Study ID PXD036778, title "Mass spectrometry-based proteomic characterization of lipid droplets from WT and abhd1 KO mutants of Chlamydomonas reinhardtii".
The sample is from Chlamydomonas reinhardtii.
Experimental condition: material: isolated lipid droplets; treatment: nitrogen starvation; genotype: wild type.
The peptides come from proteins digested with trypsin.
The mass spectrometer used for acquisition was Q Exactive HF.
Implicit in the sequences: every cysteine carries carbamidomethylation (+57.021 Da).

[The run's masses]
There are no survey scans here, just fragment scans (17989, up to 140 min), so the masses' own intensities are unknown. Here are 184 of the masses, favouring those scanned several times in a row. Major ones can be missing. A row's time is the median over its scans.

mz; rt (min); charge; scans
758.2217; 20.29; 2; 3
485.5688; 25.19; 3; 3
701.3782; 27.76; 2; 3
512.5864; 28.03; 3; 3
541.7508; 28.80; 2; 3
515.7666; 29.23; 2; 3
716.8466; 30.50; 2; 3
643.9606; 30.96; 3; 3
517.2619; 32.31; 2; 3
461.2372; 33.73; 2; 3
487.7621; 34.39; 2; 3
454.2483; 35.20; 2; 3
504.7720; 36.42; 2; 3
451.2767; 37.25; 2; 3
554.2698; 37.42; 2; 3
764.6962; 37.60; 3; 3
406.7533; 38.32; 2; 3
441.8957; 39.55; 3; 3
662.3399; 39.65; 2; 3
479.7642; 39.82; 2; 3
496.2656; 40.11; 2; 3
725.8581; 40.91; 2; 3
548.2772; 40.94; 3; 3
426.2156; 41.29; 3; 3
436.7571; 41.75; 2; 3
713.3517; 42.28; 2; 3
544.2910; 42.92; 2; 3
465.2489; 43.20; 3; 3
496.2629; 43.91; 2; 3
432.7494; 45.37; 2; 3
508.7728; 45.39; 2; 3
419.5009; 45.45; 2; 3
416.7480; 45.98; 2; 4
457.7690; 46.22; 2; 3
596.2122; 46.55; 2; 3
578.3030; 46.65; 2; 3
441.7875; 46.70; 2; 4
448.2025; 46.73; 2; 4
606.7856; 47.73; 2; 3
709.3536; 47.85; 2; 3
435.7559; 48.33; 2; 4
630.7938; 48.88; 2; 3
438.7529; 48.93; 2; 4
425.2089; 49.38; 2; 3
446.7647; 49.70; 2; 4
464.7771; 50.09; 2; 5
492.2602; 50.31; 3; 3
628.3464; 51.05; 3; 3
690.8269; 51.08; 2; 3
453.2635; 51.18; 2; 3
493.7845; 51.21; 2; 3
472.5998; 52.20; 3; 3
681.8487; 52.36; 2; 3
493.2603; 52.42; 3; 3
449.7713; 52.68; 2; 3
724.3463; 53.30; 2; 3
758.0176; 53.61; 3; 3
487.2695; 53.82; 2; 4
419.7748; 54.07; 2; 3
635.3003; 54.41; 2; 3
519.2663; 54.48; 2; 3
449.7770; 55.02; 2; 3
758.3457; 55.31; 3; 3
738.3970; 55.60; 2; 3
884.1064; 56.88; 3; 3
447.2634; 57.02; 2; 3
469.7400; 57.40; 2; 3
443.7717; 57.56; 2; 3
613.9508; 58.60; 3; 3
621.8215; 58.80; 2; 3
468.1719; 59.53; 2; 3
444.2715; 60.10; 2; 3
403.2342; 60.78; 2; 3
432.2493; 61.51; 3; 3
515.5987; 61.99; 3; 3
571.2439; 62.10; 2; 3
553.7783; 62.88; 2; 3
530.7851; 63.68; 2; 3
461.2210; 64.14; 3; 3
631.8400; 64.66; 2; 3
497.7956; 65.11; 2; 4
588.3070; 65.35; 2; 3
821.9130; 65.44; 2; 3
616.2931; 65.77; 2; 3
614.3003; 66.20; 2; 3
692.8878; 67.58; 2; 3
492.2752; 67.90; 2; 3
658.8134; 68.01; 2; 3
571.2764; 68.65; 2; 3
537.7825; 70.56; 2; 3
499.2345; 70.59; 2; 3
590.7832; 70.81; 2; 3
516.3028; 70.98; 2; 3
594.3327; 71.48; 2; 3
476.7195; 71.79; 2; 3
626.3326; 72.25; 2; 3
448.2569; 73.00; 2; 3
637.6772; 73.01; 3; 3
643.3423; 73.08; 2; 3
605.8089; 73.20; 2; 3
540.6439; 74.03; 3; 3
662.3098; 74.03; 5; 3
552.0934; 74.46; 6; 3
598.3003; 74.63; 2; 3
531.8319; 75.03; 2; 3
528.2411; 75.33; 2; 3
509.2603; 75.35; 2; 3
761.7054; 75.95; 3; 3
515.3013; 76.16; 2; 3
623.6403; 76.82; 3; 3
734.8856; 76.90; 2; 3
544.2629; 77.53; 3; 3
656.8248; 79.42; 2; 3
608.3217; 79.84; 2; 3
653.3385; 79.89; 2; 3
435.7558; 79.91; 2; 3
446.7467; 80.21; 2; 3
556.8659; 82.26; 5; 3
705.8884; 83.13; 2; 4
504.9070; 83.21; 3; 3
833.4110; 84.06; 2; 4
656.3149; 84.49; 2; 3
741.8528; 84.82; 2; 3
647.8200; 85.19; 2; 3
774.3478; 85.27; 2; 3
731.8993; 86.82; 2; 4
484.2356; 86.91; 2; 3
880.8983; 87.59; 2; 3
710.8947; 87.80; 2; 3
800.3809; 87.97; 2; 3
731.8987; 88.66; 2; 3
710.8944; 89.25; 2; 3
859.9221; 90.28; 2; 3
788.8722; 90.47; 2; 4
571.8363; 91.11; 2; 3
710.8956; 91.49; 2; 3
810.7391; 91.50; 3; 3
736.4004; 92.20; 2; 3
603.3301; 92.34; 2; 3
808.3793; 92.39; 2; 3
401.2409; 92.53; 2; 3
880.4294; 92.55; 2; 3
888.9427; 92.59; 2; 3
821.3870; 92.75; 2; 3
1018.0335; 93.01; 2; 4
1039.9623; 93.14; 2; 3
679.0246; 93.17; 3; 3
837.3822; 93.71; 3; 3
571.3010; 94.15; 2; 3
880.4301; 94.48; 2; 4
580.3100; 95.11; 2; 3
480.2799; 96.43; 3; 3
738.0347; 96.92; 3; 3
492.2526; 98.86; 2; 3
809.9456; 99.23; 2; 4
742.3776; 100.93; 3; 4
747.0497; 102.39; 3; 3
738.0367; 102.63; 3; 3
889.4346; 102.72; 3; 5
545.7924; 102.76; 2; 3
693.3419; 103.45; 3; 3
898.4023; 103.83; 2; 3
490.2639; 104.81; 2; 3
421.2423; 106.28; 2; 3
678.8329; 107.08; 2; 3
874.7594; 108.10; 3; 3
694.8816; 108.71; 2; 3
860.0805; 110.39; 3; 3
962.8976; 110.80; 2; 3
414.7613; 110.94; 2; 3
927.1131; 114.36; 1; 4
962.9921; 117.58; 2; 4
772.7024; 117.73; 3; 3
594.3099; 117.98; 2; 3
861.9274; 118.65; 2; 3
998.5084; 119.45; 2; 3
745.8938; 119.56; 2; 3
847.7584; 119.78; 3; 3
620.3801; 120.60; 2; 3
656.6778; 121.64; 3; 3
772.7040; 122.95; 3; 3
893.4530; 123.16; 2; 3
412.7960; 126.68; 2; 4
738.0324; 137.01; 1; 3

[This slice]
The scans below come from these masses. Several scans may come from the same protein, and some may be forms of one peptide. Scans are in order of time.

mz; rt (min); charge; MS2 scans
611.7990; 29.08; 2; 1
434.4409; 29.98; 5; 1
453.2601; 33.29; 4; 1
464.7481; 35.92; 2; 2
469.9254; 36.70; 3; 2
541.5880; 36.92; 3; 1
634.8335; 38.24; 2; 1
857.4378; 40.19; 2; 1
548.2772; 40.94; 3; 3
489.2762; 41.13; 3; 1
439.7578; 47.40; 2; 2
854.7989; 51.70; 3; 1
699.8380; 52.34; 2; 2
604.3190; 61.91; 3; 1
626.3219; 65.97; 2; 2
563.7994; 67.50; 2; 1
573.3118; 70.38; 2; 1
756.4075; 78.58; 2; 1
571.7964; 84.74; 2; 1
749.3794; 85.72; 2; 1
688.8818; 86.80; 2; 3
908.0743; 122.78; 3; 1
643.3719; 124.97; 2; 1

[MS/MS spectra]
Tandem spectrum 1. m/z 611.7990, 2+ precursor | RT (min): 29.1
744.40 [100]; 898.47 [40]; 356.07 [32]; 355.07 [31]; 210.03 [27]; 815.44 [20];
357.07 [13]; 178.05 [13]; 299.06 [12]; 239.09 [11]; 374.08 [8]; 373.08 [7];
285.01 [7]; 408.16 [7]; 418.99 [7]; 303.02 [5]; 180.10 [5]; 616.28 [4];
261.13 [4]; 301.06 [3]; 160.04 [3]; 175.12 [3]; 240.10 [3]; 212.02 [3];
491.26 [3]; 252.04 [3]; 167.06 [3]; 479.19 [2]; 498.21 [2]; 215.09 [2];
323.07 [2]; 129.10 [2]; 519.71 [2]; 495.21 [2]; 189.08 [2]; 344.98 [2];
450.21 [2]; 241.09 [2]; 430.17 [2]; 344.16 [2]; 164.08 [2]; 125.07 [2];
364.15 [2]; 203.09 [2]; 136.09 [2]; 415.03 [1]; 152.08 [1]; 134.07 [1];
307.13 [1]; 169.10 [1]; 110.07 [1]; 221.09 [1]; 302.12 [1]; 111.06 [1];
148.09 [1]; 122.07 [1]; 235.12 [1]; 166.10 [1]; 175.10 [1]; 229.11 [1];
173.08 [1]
Best candidate: LM[+15.9949]M[+15.9949]APGVSASAR
Match probability: 90%
Close rivals: nothing close
Source protein: riboflavin kinase (CHLRE_01g025250v5, A0A2K3E6B3)
Fragment matches:
ion	m/z
y1	175.12
y5	491.26
y8	744.40
y9	815.44
b2	261.13
b3	408.16
b3-CH4SO	344.16

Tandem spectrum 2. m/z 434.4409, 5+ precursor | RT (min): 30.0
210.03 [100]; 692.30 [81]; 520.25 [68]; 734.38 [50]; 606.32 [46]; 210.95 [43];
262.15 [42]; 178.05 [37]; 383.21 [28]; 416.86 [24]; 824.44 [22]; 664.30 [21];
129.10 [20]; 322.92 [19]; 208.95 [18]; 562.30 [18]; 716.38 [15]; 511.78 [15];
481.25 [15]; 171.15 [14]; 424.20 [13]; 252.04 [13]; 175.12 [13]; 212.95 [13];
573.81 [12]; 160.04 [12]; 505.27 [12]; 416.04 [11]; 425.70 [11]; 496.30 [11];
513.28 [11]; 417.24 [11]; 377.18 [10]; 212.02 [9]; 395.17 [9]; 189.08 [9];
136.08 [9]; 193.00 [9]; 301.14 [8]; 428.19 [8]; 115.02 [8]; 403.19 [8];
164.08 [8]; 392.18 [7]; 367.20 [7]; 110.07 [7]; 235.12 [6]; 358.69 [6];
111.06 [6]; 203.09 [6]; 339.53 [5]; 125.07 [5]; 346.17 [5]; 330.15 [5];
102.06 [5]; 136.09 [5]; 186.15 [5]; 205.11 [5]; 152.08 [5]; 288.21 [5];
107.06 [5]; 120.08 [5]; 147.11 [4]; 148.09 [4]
Best candidate: VVDGLARPVDGKGAVQTKDSR
Match probability: 90%
Close rivals: nothing close
Source protein: ATP synthase subunit alpha, chloroplastic (atpA, P26526)
Fragment matches:
ion	m/z
y1	175.12
y2	262.15
y3	377.18
y4	505.27
y5	606.32
y6	734.38
y9++	481.25
y11++	573.81
y16+++	562.30
b10++	511.78
y6-H2O	716.38
y6-H2O++	358.69
a2	171.15

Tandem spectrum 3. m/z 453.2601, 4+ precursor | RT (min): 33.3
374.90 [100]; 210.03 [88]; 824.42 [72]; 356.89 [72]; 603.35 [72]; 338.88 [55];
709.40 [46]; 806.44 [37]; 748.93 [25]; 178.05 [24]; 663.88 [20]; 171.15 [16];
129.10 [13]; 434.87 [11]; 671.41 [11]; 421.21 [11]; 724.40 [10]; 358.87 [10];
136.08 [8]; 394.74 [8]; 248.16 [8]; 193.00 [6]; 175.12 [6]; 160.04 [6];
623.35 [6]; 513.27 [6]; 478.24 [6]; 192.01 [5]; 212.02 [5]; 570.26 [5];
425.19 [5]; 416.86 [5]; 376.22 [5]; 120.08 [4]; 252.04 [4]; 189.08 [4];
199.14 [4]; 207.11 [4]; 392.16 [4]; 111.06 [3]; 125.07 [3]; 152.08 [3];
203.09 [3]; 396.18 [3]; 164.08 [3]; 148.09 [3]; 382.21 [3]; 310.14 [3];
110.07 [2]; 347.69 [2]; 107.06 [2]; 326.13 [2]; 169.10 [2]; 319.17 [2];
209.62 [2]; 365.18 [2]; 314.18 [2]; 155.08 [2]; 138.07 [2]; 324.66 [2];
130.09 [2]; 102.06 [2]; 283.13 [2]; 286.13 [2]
Against scan 2, this peptide measures about 358.16 Da lighter. Shifted by that mass, divided by the ion's charge: that scan's y5 to 248.16 (y2 here), y6 to 376.22 (y3 here), y11++ to 394.74 (y8++ here).
Best candidate: VVDGLARPVDGKGAVQTK
Match probability: 90%
Close rivals: nothing close
Source protein: ATP synthase subunit alpha, chloroplastic (atpA, P26526)
Fragment matches:
ion	m/z
y2	248.16
y3	376.22
y6	603.35
y8++	394.74
y13++	663.88
y15++	748.93
y16++	806.44
b2	199.14
b3	314.18
y1-H2O	129.10
y1-NH3	130.09
b15-NH3++	709.40
a2	171.15

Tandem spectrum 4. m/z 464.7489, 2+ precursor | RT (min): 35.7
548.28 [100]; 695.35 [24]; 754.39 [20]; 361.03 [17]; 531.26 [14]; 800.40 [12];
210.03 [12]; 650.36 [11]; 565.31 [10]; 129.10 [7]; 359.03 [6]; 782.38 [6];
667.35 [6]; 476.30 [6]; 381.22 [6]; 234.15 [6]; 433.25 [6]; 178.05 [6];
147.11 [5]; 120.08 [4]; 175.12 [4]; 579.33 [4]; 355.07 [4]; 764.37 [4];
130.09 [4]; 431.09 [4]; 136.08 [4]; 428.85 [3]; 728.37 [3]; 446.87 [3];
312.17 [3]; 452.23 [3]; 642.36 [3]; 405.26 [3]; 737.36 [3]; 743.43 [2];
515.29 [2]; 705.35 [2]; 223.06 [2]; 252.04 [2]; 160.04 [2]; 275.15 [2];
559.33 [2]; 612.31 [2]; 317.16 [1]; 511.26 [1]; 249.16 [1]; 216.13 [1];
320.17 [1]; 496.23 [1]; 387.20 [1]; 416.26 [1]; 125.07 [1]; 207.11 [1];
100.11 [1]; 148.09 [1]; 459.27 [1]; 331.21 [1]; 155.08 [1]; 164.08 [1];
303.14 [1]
Best candidate: RYIDFSK
Match probability: 99%
Close rivals: nothing close
Source protein: Phospholipid/glycerol acyltransferase domain-containing protein (CHLRE_05g248150v5, A0A2K3DS05)
Fragment matches:
ion	m/z
y1	147.11
y2	234.15
y3	381.22
y4	496.23
b2	320.17
b3	433.25
b4	548.28
b5	695.35
b6	782.38
y1-H2O	129.10
y1-NH3	130.09
y2-H2O	216.13
b2-NH3	303.14
b4-NH3	531.26
b6-H2O	764.37
a3	405.26
a5	667.35
a6	754.39
imm F	120.08
imm Y	136.08

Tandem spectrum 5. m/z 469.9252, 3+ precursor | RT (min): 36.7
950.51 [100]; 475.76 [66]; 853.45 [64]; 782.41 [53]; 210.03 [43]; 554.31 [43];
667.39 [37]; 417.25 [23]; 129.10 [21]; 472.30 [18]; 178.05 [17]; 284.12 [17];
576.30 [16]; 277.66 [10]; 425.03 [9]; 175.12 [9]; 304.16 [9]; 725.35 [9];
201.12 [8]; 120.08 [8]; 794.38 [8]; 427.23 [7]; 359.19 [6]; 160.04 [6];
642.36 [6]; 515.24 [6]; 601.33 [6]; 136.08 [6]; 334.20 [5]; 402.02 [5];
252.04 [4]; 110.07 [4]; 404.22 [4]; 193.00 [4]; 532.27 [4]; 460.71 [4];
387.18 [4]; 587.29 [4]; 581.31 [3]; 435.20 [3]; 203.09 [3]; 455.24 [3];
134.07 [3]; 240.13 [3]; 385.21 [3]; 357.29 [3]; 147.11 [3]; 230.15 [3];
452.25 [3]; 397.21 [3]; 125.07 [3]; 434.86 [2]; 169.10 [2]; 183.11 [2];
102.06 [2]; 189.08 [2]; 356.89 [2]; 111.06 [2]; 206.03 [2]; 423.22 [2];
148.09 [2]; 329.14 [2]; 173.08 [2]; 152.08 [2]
Best candidate: TKEVPADLHIER
Match probability: 99%
Close rivals: nothing close
Source protein: DUF1214 domain-containing protein (CHLRE_01g018450v5, A0A2K3E602)
Fragment matches:
ion	m/z
y1	175.12
y2	304.16
y3	417.25
y4	554.31
y4++	277.66
y5	667.39
y5++	334.20
y6	782.41
y7	853.45
y7++	427.23
y8	950.51
y8++	475.76
b2	230.15
b3	359.19
internal PA	169.10
internal PAD	284.12
internal EVPA	397.21
imm E	102.06
imm H	110.07

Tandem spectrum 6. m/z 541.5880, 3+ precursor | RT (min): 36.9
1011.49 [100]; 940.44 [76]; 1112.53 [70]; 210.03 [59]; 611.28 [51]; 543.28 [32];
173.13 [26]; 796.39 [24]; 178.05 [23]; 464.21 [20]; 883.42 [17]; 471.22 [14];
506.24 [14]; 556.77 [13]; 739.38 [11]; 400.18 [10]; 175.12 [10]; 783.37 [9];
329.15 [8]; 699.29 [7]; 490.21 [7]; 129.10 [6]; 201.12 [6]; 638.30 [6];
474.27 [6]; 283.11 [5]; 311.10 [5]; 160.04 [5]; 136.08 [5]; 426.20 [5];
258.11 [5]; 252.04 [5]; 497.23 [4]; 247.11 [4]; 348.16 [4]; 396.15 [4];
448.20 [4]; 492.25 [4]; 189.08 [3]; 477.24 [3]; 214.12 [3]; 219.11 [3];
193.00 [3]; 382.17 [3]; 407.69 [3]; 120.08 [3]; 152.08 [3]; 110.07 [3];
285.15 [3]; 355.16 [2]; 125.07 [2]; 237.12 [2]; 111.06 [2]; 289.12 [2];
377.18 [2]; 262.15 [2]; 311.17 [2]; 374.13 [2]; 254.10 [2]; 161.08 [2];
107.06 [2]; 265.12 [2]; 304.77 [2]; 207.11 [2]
Best candidate: SIM[+15.9949]YTAGSGKFSSDR
Match probability: 99%
Close rivals: nothing close
Source protein: Alpha-1,4 glucan phosphorylase (PHOA, Q2VA40)
Fragment matches:
ion	m/z
y1	175.12
y3	377.18
y4	464.21
y5	611.28
y6	739.38
y7	796.39
y8	883.42
y9	940.44
y10	1011.49
y10++	506.24
y11	1112.53
y11++	556.77
y12++	638.30
b2	201.12
b3	348.16
a2	173.13
internal YT-CO	237.12
internal YT-H2O	247.11
internal YT	265.12
internal M[+15.9949]Y-CO	283.11
internal M[+15.9949]Y	311.10
imm F	120.08
imm Y	136.08

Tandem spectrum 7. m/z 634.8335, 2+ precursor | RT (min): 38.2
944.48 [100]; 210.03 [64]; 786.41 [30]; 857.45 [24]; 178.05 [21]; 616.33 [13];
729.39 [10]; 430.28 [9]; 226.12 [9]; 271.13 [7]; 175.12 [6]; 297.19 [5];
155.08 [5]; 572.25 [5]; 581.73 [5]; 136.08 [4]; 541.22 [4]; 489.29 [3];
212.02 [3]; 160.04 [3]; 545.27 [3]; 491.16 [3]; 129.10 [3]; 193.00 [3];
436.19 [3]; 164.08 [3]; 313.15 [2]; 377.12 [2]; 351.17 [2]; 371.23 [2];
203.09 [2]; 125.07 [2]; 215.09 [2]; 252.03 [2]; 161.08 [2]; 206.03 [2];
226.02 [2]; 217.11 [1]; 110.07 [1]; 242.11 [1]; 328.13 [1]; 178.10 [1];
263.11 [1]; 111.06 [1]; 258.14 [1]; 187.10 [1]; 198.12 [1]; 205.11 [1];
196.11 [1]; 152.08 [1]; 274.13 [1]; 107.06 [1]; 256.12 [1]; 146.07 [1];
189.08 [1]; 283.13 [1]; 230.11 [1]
Best candidate: GPAVSAGPSDAAIR
Match probability: 99%
Close rivals: nothing close
Source protein: SEC7 domain-containing protein (CHLRE_09g390319v5, A0A2K3DE29)
Fragment matches:
ion	m/z
y1	175.12
y4	430.28
y7	729.39
y8	786.41
y9	857.45
y10	944.48
b2	155.08
b3	226.12
a3	198.12

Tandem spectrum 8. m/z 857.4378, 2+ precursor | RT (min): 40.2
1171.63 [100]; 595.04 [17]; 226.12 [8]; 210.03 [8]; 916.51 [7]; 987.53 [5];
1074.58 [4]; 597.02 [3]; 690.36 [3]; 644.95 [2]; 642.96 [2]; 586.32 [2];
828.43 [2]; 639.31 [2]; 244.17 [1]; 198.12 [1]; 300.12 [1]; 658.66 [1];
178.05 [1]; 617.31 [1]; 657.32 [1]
Best candidate: STEPQPSASATAAVATPK
Match probability: 90%
Close rivals: nothing close
Source protein: Gliding motility related CaM kinase (CHLRE_16g665364v5, Q6V8K6)
Fragment matches:
ion	m/z
y2	244.17
y10	916.51
y12	1074.58
y13	1171.63
y13++	586.32
y15-NH3++	690.36
b3-H2O	300.12
internal PQ-CO	198.12
internal PQ	226.12

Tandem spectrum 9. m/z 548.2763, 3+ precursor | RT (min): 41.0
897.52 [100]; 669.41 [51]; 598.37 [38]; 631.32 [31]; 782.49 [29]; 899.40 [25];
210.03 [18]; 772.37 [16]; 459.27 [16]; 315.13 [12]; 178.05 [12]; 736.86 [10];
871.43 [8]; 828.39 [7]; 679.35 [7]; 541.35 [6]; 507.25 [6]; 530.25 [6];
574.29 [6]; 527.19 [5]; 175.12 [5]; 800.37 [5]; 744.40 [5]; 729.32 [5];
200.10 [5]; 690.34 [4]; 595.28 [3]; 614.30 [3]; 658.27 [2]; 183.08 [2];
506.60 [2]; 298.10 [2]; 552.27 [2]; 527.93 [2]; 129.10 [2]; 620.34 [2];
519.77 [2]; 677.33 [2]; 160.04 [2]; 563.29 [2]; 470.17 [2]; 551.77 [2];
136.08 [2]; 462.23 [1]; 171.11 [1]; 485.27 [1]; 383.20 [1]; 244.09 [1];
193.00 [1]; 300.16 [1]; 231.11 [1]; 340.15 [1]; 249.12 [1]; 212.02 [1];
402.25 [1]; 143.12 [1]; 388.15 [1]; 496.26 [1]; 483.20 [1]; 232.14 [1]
Best candidate: VADAERDAALGN[+0.9840]GGLGR
Match probability: 99%
Close rivals: nothing close
Source protein: Alpha-1,4 glucan phosphorylase (PHOA, Q2VA40)
Fragment matches:
ion	m/z
y1	175.12
y2	232.14
y4	402.25
y5	459.27
y6	574.29
y7	631.32
y8	744.40
y14++	679.35
y15++	736.86
b2	171.11
b8	828.39
y7-NH3	614.30
a2	143.12

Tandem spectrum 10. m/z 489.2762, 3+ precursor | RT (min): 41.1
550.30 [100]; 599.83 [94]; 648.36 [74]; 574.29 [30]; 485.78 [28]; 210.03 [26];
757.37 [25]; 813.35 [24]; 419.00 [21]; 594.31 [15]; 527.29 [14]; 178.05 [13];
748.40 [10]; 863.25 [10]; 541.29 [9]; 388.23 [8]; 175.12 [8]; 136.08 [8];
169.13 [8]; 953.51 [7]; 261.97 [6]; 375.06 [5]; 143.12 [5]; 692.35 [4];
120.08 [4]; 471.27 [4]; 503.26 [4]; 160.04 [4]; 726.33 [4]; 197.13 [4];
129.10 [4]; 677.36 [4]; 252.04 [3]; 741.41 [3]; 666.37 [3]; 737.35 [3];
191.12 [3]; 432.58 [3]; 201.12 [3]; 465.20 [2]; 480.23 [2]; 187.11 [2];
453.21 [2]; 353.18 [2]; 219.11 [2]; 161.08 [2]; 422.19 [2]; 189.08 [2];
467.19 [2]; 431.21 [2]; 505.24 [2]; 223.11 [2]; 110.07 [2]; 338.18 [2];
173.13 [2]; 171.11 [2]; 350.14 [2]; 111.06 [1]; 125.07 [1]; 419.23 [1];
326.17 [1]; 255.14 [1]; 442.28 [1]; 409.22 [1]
Best candidate: AVPVESSLRPASPR
Match probability: 90%
Close rivals: nothing close
Source protein: riboflavin kinase (CHLRE_01g025250v5, A0A2K3E6B3)
Fragment matches:
ion	m/z
y1	175.12
y5	527.29
y9++	485.78
y10++	550.30
y11++	599.83
y12++	648.36
y12+++	432.58
b2	171.11
y2-NH3	255.14
y6-NH3	666.37
y9-NH3	953.51
y10-H2O++	541.29
a2	143.12
internal VP-CO	169.13
internal SL-CO	173.13
internal VP	197.13
internal SL	201.12
internal PVE	326.17

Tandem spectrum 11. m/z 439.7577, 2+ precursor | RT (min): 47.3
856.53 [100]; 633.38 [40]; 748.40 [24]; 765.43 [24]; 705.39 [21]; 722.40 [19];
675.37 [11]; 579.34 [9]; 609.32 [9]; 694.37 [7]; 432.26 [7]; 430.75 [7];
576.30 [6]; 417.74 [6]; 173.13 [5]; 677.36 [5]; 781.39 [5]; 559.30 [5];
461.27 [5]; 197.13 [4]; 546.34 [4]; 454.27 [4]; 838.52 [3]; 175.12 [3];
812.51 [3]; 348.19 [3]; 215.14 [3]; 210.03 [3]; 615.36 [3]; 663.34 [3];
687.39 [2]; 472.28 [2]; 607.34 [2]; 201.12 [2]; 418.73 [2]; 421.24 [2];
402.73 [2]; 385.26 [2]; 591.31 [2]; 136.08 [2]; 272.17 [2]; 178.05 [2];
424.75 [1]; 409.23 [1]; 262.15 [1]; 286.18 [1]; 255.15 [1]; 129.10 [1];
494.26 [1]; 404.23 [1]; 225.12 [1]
Best candidate: TVFLDKR
Match probability: 30%
Close rivals: SIFIDKR (20%)
The fragments do not clearly separate these candidates.
Source protein: Arf-GAP domain-containing protein (CHLRE_06g302900v5, A0A2K3DRA2), if the peptide is right
Fragment matches, assuming the first:
ion	m/z
y1	175.12
b2	201.12
b3	348.19
b4	461.27
b5	576.30
a2	173.13
p-H2O++	430.75

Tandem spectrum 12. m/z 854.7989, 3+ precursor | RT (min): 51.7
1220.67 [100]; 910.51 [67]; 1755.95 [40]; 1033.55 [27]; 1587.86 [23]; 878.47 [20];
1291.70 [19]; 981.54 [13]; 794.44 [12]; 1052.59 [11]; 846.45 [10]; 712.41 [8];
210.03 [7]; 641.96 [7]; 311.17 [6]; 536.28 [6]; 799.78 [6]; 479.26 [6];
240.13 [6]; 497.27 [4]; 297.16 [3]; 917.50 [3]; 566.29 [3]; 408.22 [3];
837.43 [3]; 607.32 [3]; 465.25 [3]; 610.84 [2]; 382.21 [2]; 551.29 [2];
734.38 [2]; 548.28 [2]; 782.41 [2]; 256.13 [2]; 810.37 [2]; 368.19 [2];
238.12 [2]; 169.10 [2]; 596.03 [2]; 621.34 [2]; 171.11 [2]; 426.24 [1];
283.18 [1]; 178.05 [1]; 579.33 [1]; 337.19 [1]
Best candidate: VAAPSAPAAAPAPAQAPAAAPTPARPGSK
Match probability: 90%
Close rivals: nothing close
Source protein: Gliding motility related CaM kinase (CHLRE_16g665364v5, Q6V8K6)
Fragment matches:
ion	m/z
y7	712.41
y9	910.51
y10	981.54
y11	1052.59
y13	1220.67
y13++	610.84
y14	1291.70
y17	1587.86
y17++	794.44
y19	1755.95
y19++	878.47
y23++	1033.55
b2	171.11
b5	426.24
b6	497.27
b5-H2O	408.22
b6-H2O	479.26
internal AP	169.10
internal APS-H2O	238.12
internal AAP	240.13
internal APS	256.13
internal PAQ	297.16
internal APAA	311.17
internal APAP	337.19
internal APAQ	368.19
internal PAPAQ	465.25
internal PAPAQA	536.28

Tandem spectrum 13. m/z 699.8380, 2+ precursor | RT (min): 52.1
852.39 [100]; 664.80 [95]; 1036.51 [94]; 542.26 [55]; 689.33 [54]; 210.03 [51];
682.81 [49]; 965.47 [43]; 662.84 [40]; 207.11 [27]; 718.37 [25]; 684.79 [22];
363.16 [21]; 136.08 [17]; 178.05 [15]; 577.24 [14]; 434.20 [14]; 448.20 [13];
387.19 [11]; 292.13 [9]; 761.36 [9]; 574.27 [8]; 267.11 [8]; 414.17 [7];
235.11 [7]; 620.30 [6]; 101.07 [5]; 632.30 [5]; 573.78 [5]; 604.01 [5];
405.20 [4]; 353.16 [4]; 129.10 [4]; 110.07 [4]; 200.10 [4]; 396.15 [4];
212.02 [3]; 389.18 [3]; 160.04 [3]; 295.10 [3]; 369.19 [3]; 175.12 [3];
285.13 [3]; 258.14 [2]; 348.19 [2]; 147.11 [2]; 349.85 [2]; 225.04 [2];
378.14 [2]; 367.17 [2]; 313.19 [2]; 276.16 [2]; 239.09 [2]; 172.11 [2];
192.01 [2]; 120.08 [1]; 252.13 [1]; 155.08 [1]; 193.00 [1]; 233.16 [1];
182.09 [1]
Best candidate: AYQAIYFHEEK
Match probability: 99%
Close rivals: nothing close
Source protein: Phospholipid/glycerol acyltransferase domain-containing protein (CHLRE_05g248150v5, A0A2K3DS05)
Fragment matches:
ion	m/z
y1	147.11
y2	276.16
y3	405.20
y4	542.26
y5	689.33
y6	852.39
y7	965.47
y8	1036.51
b2	235.11
b3	363.16
b4	434.20
y1-H2O	129.10
y2-H2O	258.14
y3-H2O	387.19
y9-H2O++	573.78
y9-NH3++	574.27
a2	207.11
internal QA-CO	172.11
internal QA	200.10
internal HE	267.11
internal FH	285.13
internal YQ	292.13
internal QAI	313.19
internal AIY	348.19
internal HEE-H2O	378.14
internal HEE	396.15
internal FHE	414.17
internal YFH	448.20
internal YFHE	577.24
imm Q	101.07
imm H	110.07
imm F	120.08
imm Y	136.08

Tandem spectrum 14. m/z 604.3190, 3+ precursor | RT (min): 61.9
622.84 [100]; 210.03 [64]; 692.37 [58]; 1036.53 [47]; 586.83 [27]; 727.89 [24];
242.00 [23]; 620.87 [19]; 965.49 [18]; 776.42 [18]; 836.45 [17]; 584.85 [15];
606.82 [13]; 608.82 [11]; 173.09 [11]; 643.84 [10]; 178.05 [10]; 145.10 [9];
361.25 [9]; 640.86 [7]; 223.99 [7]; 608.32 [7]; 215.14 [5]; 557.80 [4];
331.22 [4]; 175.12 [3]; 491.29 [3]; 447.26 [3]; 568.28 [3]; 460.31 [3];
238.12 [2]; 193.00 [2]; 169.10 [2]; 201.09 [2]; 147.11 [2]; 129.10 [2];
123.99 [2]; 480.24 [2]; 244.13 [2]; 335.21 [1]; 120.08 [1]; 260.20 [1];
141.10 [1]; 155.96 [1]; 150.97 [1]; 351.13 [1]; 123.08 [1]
Best candidate: TASPAPATGAAAVDALDRR
Match probability: 99%
Close rivals: nothing close
Source protein: DUF1214 domain-containing protein (CHLRE_01g018450v5, A0A2K3E602)
Fragment matches:
ion	m/z
y1	175.12
y2	331.22
y11++	557.80
y12++	608.32
y13++	643.84
y14++	692.37
y15++	727.89
y16++	776.42
b2	173.09
a2	145.10
Further peaks fit a co-eluting peptide: TAAENDFVTLK/2 at m/z 604.81, with y1 147.11, b3 244.13, y2 260.20, y4 460.31, y7 836.45, y8 965.49, y9 1036.53

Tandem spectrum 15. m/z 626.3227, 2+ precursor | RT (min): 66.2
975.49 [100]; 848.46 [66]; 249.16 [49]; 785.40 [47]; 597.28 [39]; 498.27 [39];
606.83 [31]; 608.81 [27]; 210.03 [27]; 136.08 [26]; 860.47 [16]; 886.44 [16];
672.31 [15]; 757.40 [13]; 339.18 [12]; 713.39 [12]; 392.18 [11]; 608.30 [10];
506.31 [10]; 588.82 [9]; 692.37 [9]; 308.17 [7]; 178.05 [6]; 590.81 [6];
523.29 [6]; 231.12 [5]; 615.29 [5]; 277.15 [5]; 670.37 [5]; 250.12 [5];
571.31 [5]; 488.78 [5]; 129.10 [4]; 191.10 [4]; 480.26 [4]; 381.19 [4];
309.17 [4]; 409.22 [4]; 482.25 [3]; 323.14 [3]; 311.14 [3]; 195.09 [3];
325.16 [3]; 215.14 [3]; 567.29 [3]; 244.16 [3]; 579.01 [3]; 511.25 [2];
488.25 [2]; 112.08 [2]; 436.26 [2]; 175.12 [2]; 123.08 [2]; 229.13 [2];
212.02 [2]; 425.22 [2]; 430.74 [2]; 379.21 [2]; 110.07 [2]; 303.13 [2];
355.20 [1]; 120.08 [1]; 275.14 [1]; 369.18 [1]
Best candidate: YIDFSKHGLTA
Match probability: 98%
Close rivals: nothing close
Source protein: Phospholipid/glycerol acyltransferase domain-containing protein (CHLRE_05g248150v5, A0A2K3DS05)
Fragment matches:
ion	m/z
y2	191.10
y5	498.27
y7	713.39
y8	860.47
y8++	430.74
y9	975.49
y9++	488.25
b2	277.15
b3	392.18
y5-H2O	480.26
b6-NH3++	369.18
a2	249.16
internal HGL	308.17
internal HGLT	409.22
internal KHGL	436.26
imm H	110.07
imm F	120.08
imm Y	136.08

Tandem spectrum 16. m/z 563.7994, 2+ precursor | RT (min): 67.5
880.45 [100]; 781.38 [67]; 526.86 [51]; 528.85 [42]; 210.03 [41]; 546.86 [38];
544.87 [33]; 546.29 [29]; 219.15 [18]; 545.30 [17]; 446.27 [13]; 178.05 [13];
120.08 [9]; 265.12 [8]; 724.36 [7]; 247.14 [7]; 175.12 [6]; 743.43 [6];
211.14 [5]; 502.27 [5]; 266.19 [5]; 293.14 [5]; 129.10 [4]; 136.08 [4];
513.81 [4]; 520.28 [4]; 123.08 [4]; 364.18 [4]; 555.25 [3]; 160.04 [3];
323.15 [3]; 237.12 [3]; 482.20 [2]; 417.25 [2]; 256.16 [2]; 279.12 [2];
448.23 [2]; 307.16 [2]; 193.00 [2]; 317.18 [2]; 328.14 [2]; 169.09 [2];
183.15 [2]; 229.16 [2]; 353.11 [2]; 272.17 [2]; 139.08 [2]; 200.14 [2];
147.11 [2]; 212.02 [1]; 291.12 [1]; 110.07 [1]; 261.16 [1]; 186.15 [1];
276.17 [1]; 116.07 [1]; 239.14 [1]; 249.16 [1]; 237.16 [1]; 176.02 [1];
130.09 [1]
Best candidate: FVVGYDTAVR
Match probability: 98%
Close rivals: nothing close
Source protein: Cytidyltransferase-like domain-containing protein (CHLRE_06g278116v5, A0A2K3DNV8)
Fragment matches:
ion	m/z
y1	175.12
y4	446.27
y6	724.36
y7	781.38
y8	880.45
b2	247.14
a2	219.15
internal VVG	256.16
imm F	120.08
imm Y	136.08

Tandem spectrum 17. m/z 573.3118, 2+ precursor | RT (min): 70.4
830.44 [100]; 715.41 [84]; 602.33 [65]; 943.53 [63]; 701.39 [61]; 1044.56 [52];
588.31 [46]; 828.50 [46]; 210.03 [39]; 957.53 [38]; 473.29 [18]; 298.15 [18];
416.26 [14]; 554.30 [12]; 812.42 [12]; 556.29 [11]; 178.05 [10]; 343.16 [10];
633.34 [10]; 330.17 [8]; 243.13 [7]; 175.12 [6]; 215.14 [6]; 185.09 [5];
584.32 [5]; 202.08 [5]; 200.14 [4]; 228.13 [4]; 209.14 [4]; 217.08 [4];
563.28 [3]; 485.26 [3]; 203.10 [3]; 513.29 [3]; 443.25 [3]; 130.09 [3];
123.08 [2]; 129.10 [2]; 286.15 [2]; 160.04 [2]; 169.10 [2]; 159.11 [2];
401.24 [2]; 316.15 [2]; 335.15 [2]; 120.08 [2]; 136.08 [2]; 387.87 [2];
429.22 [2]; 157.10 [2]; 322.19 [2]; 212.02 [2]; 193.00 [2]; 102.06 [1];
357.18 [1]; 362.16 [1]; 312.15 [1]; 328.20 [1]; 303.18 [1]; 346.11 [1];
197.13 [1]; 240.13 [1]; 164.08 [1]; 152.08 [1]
Best candidate: TTLEIGDLQR
Match probability: 99%
Close rivals: nothing close
Source protein: V-type proton ATPase subunit a (CHLRE_04g220350v5, A0A2K3DU84)
Fragment matches:
ion	m/z
y1	175.12
y2	303.18
y3	416.26
y5	588.31
y6	701.39
y7	830.44
y8	943.53
y9	1044.56
b2	203.10
y2-NH3	286.15
y7-H2O	812.42
b2-H2O	185.09
internal TL-H2O	197.13
internal TL	215.14
internal LE	243.13
internal DLQ	357.18
imm E	102.06
Further peaks fit a co-eluting peptide: VSELLEQVAR/2 at m/z 572.32, with b3 316.15, y5 602.33, y6 715.41, y7 828.50, y8 957.53

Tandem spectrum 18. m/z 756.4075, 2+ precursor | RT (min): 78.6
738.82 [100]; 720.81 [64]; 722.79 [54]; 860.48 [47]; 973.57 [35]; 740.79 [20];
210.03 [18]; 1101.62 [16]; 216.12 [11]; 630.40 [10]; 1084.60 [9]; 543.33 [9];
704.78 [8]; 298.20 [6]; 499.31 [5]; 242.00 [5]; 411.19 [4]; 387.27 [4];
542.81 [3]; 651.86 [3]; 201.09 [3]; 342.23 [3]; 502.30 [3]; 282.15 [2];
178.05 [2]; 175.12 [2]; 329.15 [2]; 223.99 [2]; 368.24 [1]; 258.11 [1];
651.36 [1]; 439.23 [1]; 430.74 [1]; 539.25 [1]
Best candidate: [-17.0265]-QVAEQLTEKDVIR
Match probability: 99%
Close rivals: nothing close
Source protein: Uncharacterized protein (CHLRE_02g107550v5, A8I3U7)
Fragment matches:
ion	m/z
y1	175.12
y3	387.27
y4	502.30
y5	630.40
y7	860.48
y7++	430.74
y8	973.57
y9	1101.62
y11++	651.36
b3	282.15
b4	411.19
b5	539.25
y9-NH3	1084.60
y9-NH3++	542.81
internal AEQ	329.15

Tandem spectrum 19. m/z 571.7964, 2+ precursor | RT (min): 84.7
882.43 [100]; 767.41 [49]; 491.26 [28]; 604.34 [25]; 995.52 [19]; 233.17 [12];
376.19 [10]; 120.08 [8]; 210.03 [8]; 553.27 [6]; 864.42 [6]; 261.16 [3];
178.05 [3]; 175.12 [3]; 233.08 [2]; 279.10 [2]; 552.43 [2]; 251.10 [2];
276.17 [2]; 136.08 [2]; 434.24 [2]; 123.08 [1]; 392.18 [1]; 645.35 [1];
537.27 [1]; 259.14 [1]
Best candidate: FLDYLGSATR
Match probability: 99%
Close rivals: nothing close
Source protein: Mitochondrial cardiolipin hydrolase (CHLREDRAFT_190403, A8IW99)
Fragment matches:
ion	m/z
y1	175.12
y2	276.17
y4	434.24
y5	491.26
y6	604.34
y7	767.41
y8	882.43
y9	995.52
b2	261.16
b3	376.19
y2-NH3	259.14
y8-H2O	864.42
a2	233.17
internal DY-CO	251.10
internal DY	279.10
internal LDY	392.18
imm F	120.08
imm Y	136.08

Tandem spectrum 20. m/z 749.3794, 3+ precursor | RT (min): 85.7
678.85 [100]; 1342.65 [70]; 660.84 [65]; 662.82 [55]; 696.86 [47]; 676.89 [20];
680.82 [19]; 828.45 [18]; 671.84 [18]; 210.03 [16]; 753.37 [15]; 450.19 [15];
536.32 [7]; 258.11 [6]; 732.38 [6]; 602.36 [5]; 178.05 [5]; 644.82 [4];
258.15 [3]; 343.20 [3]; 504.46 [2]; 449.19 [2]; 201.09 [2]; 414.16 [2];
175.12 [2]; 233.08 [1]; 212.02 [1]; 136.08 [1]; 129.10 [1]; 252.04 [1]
Best candidate: AEGISAVLYPNDSTPEGKELR
Match probability: 90%
Close rivals: nothing close
Source protein: Alpha-1,4 glucan phosphorylase (PHOA, Q2VA40)
Fragment matches:
ion	m/z
y1	175.12
y5	602.36
y7	828.45
y12	1342.65
y12++	671.84
y13++	753.37
b2	201.09
b3	258.11
internal GIS	258.15
internal PNDS	414.16
imm Y	136.08

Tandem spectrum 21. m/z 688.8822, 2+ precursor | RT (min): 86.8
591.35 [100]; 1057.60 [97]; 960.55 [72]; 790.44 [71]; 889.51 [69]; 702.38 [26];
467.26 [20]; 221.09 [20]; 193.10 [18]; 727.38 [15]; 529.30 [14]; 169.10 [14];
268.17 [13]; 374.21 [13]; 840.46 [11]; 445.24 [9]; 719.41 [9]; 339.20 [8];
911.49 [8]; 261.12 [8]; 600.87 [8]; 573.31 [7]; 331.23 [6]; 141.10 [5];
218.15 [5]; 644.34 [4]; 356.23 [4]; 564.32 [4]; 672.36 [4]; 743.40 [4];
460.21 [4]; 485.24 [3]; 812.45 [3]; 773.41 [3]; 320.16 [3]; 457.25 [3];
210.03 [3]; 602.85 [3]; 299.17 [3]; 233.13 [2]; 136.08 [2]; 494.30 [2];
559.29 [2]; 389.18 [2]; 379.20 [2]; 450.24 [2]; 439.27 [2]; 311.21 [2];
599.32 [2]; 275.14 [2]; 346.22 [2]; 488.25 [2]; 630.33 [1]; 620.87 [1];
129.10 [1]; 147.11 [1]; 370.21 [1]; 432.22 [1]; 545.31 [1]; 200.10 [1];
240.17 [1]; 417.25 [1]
Best candidate: no peptide assigned

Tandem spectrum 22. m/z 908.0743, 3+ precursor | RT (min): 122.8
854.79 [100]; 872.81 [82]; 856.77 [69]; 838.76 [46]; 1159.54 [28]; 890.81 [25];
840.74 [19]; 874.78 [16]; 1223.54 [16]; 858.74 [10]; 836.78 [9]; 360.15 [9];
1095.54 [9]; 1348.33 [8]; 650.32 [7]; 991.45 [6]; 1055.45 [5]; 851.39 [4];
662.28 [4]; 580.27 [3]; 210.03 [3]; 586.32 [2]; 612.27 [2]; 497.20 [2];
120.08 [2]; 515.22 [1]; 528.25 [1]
Best candidate: QTGTSGFINSFPFDPAGM[+15.9949]NSPSM[+15.9949]ATK
Match probability: 60%
Close rivals: nothing close
Source protein: Chlorophyll a-b binding protein, chloroplastic (Q8S567), if the peptide is right
Fragment matches:
ion	m/z
y6	650.32
y8	851.39
y10	1055.45
y12	1223.54
y12++	612.27
y6-CH4SO	586.32
y10-CH4SO	991.45
y12-CH4SO	1159.54
y12-CH4SO++	580.27
b7-NH3	662.28
imm F	120.08

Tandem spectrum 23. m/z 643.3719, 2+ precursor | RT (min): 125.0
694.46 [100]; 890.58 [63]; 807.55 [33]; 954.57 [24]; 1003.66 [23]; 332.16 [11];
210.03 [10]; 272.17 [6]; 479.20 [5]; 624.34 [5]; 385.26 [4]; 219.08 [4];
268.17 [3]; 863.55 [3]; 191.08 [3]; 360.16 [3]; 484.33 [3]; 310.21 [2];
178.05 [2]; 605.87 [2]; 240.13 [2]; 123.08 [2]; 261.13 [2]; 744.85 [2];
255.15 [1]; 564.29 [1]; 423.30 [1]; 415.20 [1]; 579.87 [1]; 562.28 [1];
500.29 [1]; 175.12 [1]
Best candidate: M[+15.9949]AIM[+15.9949]LPLVIPR
Match probability: 99%
Close rivals: nothing close
Source protein: Phospholipid/glycerol acyltransferase domain-containing protein (CHLRE_05g248150v5, A0A2K3DS05)
Fragment matches:
ion	m/z
y1	175.12
y2	272.17
y3	385.26
y4	484.33
y6	694.46
y7	807.55
y8	954.57
b2	219.08
b3	332.16
b4	479.20
y2-NH3	255.15
y8-CH4SO	890.58
y9-CH4SO	1003.66
b3-CH4SO	268.17
b4-CH4SO	415.20
a2	191.08
internal IM[+15.9949]	261.13
internal PLV	310.21
internal LPLV	423.30

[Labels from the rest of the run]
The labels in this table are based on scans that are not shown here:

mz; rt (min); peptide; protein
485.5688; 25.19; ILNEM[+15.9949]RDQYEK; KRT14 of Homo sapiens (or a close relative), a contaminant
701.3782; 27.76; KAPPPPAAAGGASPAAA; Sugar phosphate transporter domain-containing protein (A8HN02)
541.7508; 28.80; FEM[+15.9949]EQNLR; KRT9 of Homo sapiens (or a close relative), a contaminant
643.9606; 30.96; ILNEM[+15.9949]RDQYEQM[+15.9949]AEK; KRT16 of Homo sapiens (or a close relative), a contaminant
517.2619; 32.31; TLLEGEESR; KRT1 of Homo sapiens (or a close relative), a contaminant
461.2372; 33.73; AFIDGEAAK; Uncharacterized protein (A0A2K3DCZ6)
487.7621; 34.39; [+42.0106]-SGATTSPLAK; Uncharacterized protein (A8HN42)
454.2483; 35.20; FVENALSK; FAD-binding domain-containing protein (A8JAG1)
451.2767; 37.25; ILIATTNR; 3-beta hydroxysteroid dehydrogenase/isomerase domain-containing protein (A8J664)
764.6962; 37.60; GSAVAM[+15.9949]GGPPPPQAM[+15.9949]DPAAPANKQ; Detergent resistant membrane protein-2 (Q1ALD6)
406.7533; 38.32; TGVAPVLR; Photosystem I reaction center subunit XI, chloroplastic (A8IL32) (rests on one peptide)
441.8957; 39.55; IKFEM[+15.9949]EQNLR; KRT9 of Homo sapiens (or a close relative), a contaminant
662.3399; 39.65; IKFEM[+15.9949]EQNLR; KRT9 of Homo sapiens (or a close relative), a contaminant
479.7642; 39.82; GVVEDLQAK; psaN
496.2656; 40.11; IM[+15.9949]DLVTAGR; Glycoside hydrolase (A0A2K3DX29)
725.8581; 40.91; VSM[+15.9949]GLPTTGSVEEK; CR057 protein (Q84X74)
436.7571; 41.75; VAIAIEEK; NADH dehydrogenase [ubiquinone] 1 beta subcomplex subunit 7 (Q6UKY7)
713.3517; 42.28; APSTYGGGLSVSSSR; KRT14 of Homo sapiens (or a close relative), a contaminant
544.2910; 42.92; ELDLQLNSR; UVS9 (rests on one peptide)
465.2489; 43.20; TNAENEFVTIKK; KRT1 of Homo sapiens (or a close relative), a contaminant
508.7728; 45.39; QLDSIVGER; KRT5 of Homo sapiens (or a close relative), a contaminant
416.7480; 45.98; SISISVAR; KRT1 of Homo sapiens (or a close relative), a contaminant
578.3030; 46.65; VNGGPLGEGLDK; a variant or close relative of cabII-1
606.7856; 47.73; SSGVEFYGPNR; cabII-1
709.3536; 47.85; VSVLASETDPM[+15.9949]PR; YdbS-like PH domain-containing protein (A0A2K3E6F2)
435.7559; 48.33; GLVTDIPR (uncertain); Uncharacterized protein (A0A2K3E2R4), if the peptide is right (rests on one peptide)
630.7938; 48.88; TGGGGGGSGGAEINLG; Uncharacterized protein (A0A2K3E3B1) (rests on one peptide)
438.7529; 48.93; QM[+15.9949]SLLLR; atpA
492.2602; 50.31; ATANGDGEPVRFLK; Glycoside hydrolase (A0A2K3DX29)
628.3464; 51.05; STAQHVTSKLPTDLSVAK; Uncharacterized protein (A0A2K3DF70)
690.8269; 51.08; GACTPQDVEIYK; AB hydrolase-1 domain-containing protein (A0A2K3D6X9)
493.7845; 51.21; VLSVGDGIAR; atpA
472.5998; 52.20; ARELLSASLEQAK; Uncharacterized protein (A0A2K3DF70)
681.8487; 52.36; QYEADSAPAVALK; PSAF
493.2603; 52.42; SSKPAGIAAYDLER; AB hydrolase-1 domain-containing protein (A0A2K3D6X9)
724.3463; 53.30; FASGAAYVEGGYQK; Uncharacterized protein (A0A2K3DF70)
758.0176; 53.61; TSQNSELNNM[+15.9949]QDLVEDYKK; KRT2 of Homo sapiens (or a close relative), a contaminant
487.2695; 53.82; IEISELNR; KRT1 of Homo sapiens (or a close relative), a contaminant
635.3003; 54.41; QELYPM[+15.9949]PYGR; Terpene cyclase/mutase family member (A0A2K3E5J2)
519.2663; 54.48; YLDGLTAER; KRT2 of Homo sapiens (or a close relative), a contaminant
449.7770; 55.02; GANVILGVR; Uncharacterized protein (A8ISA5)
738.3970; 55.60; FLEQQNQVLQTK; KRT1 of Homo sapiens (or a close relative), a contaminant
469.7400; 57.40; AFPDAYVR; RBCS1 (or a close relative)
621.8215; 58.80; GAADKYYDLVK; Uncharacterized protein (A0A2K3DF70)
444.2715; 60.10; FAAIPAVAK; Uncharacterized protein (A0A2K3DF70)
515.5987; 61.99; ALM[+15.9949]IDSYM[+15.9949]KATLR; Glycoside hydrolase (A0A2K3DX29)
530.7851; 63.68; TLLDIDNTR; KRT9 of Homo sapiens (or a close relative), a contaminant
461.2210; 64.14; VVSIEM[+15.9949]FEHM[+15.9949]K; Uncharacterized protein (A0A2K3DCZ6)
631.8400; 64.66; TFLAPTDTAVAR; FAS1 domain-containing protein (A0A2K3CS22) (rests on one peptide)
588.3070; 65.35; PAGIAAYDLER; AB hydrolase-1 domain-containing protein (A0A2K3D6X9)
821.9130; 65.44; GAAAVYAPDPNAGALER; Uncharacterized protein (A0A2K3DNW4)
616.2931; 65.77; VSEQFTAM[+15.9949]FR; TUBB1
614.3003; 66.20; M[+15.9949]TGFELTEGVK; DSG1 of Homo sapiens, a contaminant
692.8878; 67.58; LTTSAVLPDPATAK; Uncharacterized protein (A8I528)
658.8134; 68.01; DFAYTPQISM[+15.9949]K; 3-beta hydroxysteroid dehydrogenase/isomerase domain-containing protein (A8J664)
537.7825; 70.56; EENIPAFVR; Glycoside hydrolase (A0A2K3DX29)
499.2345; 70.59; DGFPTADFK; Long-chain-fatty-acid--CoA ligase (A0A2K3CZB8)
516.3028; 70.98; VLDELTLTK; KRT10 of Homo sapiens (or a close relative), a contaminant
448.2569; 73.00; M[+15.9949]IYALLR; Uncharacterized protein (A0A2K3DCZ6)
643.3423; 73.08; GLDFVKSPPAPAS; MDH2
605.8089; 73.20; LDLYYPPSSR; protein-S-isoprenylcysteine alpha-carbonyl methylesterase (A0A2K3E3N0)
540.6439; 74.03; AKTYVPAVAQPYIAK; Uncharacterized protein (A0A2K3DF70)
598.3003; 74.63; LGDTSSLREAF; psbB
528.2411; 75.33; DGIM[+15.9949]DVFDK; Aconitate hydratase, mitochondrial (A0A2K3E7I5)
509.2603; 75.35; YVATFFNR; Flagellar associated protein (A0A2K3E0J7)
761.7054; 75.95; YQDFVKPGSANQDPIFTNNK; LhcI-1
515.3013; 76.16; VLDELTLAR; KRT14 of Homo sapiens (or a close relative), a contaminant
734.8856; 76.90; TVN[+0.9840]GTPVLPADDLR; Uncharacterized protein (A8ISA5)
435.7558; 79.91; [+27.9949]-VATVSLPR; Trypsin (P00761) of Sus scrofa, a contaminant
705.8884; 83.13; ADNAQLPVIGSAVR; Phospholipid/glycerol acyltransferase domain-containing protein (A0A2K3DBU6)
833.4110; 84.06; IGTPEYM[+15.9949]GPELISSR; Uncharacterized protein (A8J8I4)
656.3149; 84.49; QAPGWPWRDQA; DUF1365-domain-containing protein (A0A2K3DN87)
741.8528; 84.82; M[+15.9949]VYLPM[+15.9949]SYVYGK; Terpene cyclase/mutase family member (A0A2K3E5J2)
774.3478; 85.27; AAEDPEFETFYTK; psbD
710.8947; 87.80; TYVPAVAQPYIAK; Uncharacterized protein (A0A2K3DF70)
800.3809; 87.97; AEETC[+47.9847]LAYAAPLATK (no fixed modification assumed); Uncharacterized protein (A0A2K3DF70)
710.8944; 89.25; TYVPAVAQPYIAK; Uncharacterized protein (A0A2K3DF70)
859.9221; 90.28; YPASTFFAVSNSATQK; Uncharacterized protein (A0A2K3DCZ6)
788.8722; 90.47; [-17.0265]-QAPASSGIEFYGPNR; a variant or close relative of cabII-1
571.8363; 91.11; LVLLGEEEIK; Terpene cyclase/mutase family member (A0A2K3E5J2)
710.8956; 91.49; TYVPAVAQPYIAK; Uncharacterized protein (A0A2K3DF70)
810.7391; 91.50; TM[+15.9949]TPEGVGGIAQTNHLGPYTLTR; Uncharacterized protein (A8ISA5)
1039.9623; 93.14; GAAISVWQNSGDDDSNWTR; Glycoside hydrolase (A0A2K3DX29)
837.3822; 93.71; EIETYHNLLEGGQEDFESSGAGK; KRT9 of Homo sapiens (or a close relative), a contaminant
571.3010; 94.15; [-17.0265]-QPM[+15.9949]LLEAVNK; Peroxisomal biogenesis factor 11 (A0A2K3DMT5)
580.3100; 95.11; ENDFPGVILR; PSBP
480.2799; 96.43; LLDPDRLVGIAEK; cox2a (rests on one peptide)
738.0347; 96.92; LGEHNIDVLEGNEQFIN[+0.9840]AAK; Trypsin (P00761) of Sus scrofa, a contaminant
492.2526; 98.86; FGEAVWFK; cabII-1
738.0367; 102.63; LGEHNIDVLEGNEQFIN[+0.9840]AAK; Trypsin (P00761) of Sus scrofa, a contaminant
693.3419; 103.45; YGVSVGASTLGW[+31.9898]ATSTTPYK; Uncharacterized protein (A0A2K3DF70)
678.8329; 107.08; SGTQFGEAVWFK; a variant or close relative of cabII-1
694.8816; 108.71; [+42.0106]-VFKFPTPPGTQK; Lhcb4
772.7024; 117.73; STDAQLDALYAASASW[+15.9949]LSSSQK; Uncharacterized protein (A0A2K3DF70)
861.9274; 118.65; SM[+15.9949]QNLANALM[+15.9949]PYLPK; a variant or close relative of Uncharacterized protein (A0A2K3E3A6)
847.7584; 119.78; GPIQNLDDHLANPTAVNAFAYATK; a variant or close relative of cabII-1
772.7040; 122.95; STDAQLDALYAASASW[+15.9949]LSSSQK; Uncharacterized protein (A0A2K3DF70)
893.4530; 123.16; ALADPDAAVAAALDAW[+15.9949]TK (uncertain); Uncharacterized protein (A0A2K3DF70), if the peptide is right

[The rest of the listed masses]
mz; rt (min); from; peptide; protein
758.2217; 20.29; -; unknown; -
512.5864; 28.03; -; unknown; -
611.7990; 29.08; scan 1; LM[+15.9949]M[+15.9949]APGVSASAR; riboflavin kinase (A0A2K3E6B3)
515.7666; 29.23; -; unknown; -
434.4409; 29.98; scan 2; VVDGLARPVDGKGAVQTKDSR; atpA
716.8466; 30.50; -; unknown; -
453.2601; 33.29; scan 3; VVDGLARPVDGKGAVQTK; atpA
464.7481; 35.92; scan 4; RYIDFSK; Phospholipid/glycerol acyltransferase domain-containing protein (A0A2K3DS05)
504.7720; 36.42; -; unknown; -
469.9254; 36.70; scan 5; TKEVPADLHIER; DUF1214 domain-containing protein (A0A2K3E602)
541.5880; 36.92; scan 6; SIM[+15.9949]YTAGSGKFSSDR; PHOA
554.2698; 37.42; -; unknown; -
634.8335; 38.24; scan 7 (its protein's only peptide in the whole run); GPAVSAGPSDAAIR; SEC7 domain-containing protein (A0A2K3DE29) (rests on one peptide)
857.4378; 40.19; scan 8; STEPQPSASATAAVATPK; Gliding motility related CaM kinase (Q6V8K6)
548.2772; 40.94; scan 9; VADAERDAALGN[+0.9840]GGLGR; PHOA
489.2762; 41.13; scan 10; AVPVESSLRPASPR; riboflavin kinase (A0A2K3E6B3)
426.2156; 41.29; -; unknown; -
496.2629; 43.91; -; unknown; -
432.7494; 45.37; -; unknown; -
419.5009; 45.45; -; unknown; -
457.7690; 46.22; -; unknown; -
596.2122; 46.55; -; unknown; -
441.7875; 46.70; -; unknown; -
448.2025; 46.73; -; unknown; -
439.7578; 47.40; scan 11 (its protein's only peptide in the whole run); TVFLDKR (only a guess); Arf-GAP domain-containing protein (A0A2K3DRA2), if the peptide is right (rests on one peptide)
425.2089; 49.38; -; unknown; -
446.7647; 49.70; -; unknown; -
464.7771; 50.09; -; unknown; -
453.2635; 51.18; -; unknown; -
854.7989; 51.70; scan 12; VAAPSAPAAAPAPAQAPAAAPTPARPGSK; Gliding motility related CaM kinase (Q6V8K6)
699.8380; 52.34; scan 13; AYQAIYFHEEK; Phospholipid/glycerol acyltransferase domain-containing protein (A0A2K3DS05)
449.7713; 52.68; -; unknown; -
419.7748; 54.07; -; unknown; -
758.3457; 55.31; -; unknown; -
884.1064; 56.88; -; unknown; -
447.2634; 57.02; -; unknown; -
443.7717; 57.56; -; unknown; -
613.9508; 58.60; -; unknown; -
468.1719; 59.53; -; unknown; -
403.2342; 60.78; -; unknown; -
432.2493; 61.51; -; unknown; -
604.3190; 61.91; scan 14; TASPAPATGAAAVDALDRR; DUF1214 domain-containing protein (A0A2K3E602)
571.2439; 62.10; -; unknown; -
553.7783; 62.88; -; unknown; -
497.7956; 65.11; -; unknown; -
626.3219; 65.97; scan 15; YIDFSKHGLTA; Phospholipid/glycerol acyltransferase domain-containing protein (A0A2K3DS05)
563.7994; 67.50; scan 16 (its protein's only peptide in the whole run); FVVGYDTAVR; Cytidyltransferase-like domain-containing protein (A0A2K3DNV8) (rests on one peptide)
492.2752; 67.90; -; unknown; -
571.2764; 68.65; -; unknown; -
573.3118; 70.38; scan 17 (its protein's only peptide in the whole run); TTLEIGDLQR; V-type proton ATPase subunit a (A0A2K3DU84) (rests on one peptide)
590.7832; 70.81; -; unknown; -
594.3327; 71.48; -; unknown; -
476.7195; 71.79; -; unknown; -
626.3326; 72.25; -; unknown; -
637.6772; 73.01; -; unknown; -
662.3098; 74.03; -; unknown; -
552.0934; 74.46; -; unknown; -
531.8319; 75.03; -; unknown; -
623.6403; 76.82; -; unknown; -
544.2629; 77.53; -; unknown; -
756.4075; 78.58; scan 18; [-17.0265]-QVAEQLTEKDVIR; Uncharacterized protein (A8I3U7)
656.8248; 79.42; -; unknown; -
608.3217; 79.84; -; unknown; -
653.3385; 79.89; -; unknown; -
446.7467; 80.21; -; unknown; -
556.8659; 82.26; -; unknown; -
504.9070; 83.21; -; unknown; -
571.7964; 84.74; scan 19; FLDYLGSATR; CHLREDRAFT_190403
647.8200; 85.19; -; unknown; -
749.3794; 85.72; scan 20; AEGISAVLYPNDSTPEGKELR; PHOA
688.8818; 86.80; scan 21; unknown; -
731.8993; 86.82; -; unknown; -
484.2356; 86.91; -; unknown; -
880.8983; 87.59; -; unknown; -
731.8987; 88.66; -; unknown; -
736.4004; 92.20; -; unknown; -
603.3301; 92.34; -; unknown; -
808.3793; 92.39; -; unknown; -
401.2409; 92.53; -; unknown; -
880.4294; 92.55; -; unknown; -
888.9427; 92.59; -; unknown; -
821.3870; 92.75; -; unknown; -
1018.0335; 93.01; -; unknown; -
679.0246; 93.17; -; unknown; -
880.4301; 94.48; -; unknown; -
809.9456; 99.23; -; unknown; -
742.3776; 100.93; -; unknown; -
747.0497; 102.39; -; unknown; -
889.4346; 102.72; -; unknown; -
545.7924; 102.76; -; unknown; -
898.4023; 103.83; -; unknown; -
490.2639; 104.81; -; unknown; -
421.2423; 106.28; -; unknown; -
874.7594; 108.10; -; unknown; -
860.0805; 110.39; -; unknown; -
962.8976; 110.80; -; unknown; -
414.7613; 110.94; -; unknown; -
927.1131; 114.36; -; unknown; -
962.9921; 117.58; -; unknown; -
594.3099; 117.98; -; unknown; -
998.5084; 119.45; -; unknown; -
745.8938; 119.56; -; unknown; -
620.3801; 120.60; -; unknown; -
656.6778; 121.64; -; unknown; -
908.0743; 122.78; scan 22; QTGTSGFINSFPFDPAGM[+15.9949]NSPSM[+15.9949]ATK (uncertain); Chlorophyll a-b binding protein, chloroplastic (Q8S567), if the peptide is right
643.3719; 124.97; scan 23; M[+15.9949]AIM[+15.9949]LPLVIPR; Phospholipid/glycerol acyltransferase domain-containing protein (A0A2K3DS05)
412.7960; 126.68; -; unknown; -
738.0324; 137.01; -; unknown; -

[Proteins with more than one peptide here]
- Scans 1 and 10: 2 peptides of riboflavin kinase (CHLRE_01g025250v5, A0A2K3E6B3). These scans cover residues 46-59 and 67-78 of its 390 residues.
- Scans 2 and 3: 2 peptides of ATP synthase subunit alpha, chloroplastic (atpA, P26526). These scans cover residues 108-128 of its 508 residues.
- Scans 4, 13, 15 and 23: 4 peptides of Phospholipid/glycerol acyltransferase domain-containing protein (CHLRE_05g248150v5, A0A2K3DS05). These scans cover residues 40-50, 161-171 and 359-370 of its 370 residues.
- Scans 5 and 14: 2 peptides of DUF1214 domain-containing protein (CHLRE_01g018450v5, A0A2K3E602). These scans cover residues 46-64 and 199-210 of its 443 residues.
- Scans 6, 9 and 20: 3 peptides of Alpha-1,4 glucan phosphorylase (PHOA, Q2VA40). These scans cover residues 151-167, 305-325 and 839-853 of its 872 residues.
- Scans 8 and 12: 2 peptides of Gliding motility related CaM kinase (CHLRE_16g665364v5, Q6V8K6). These scans cover residues 120-137 and 147-175 of its 465 residues.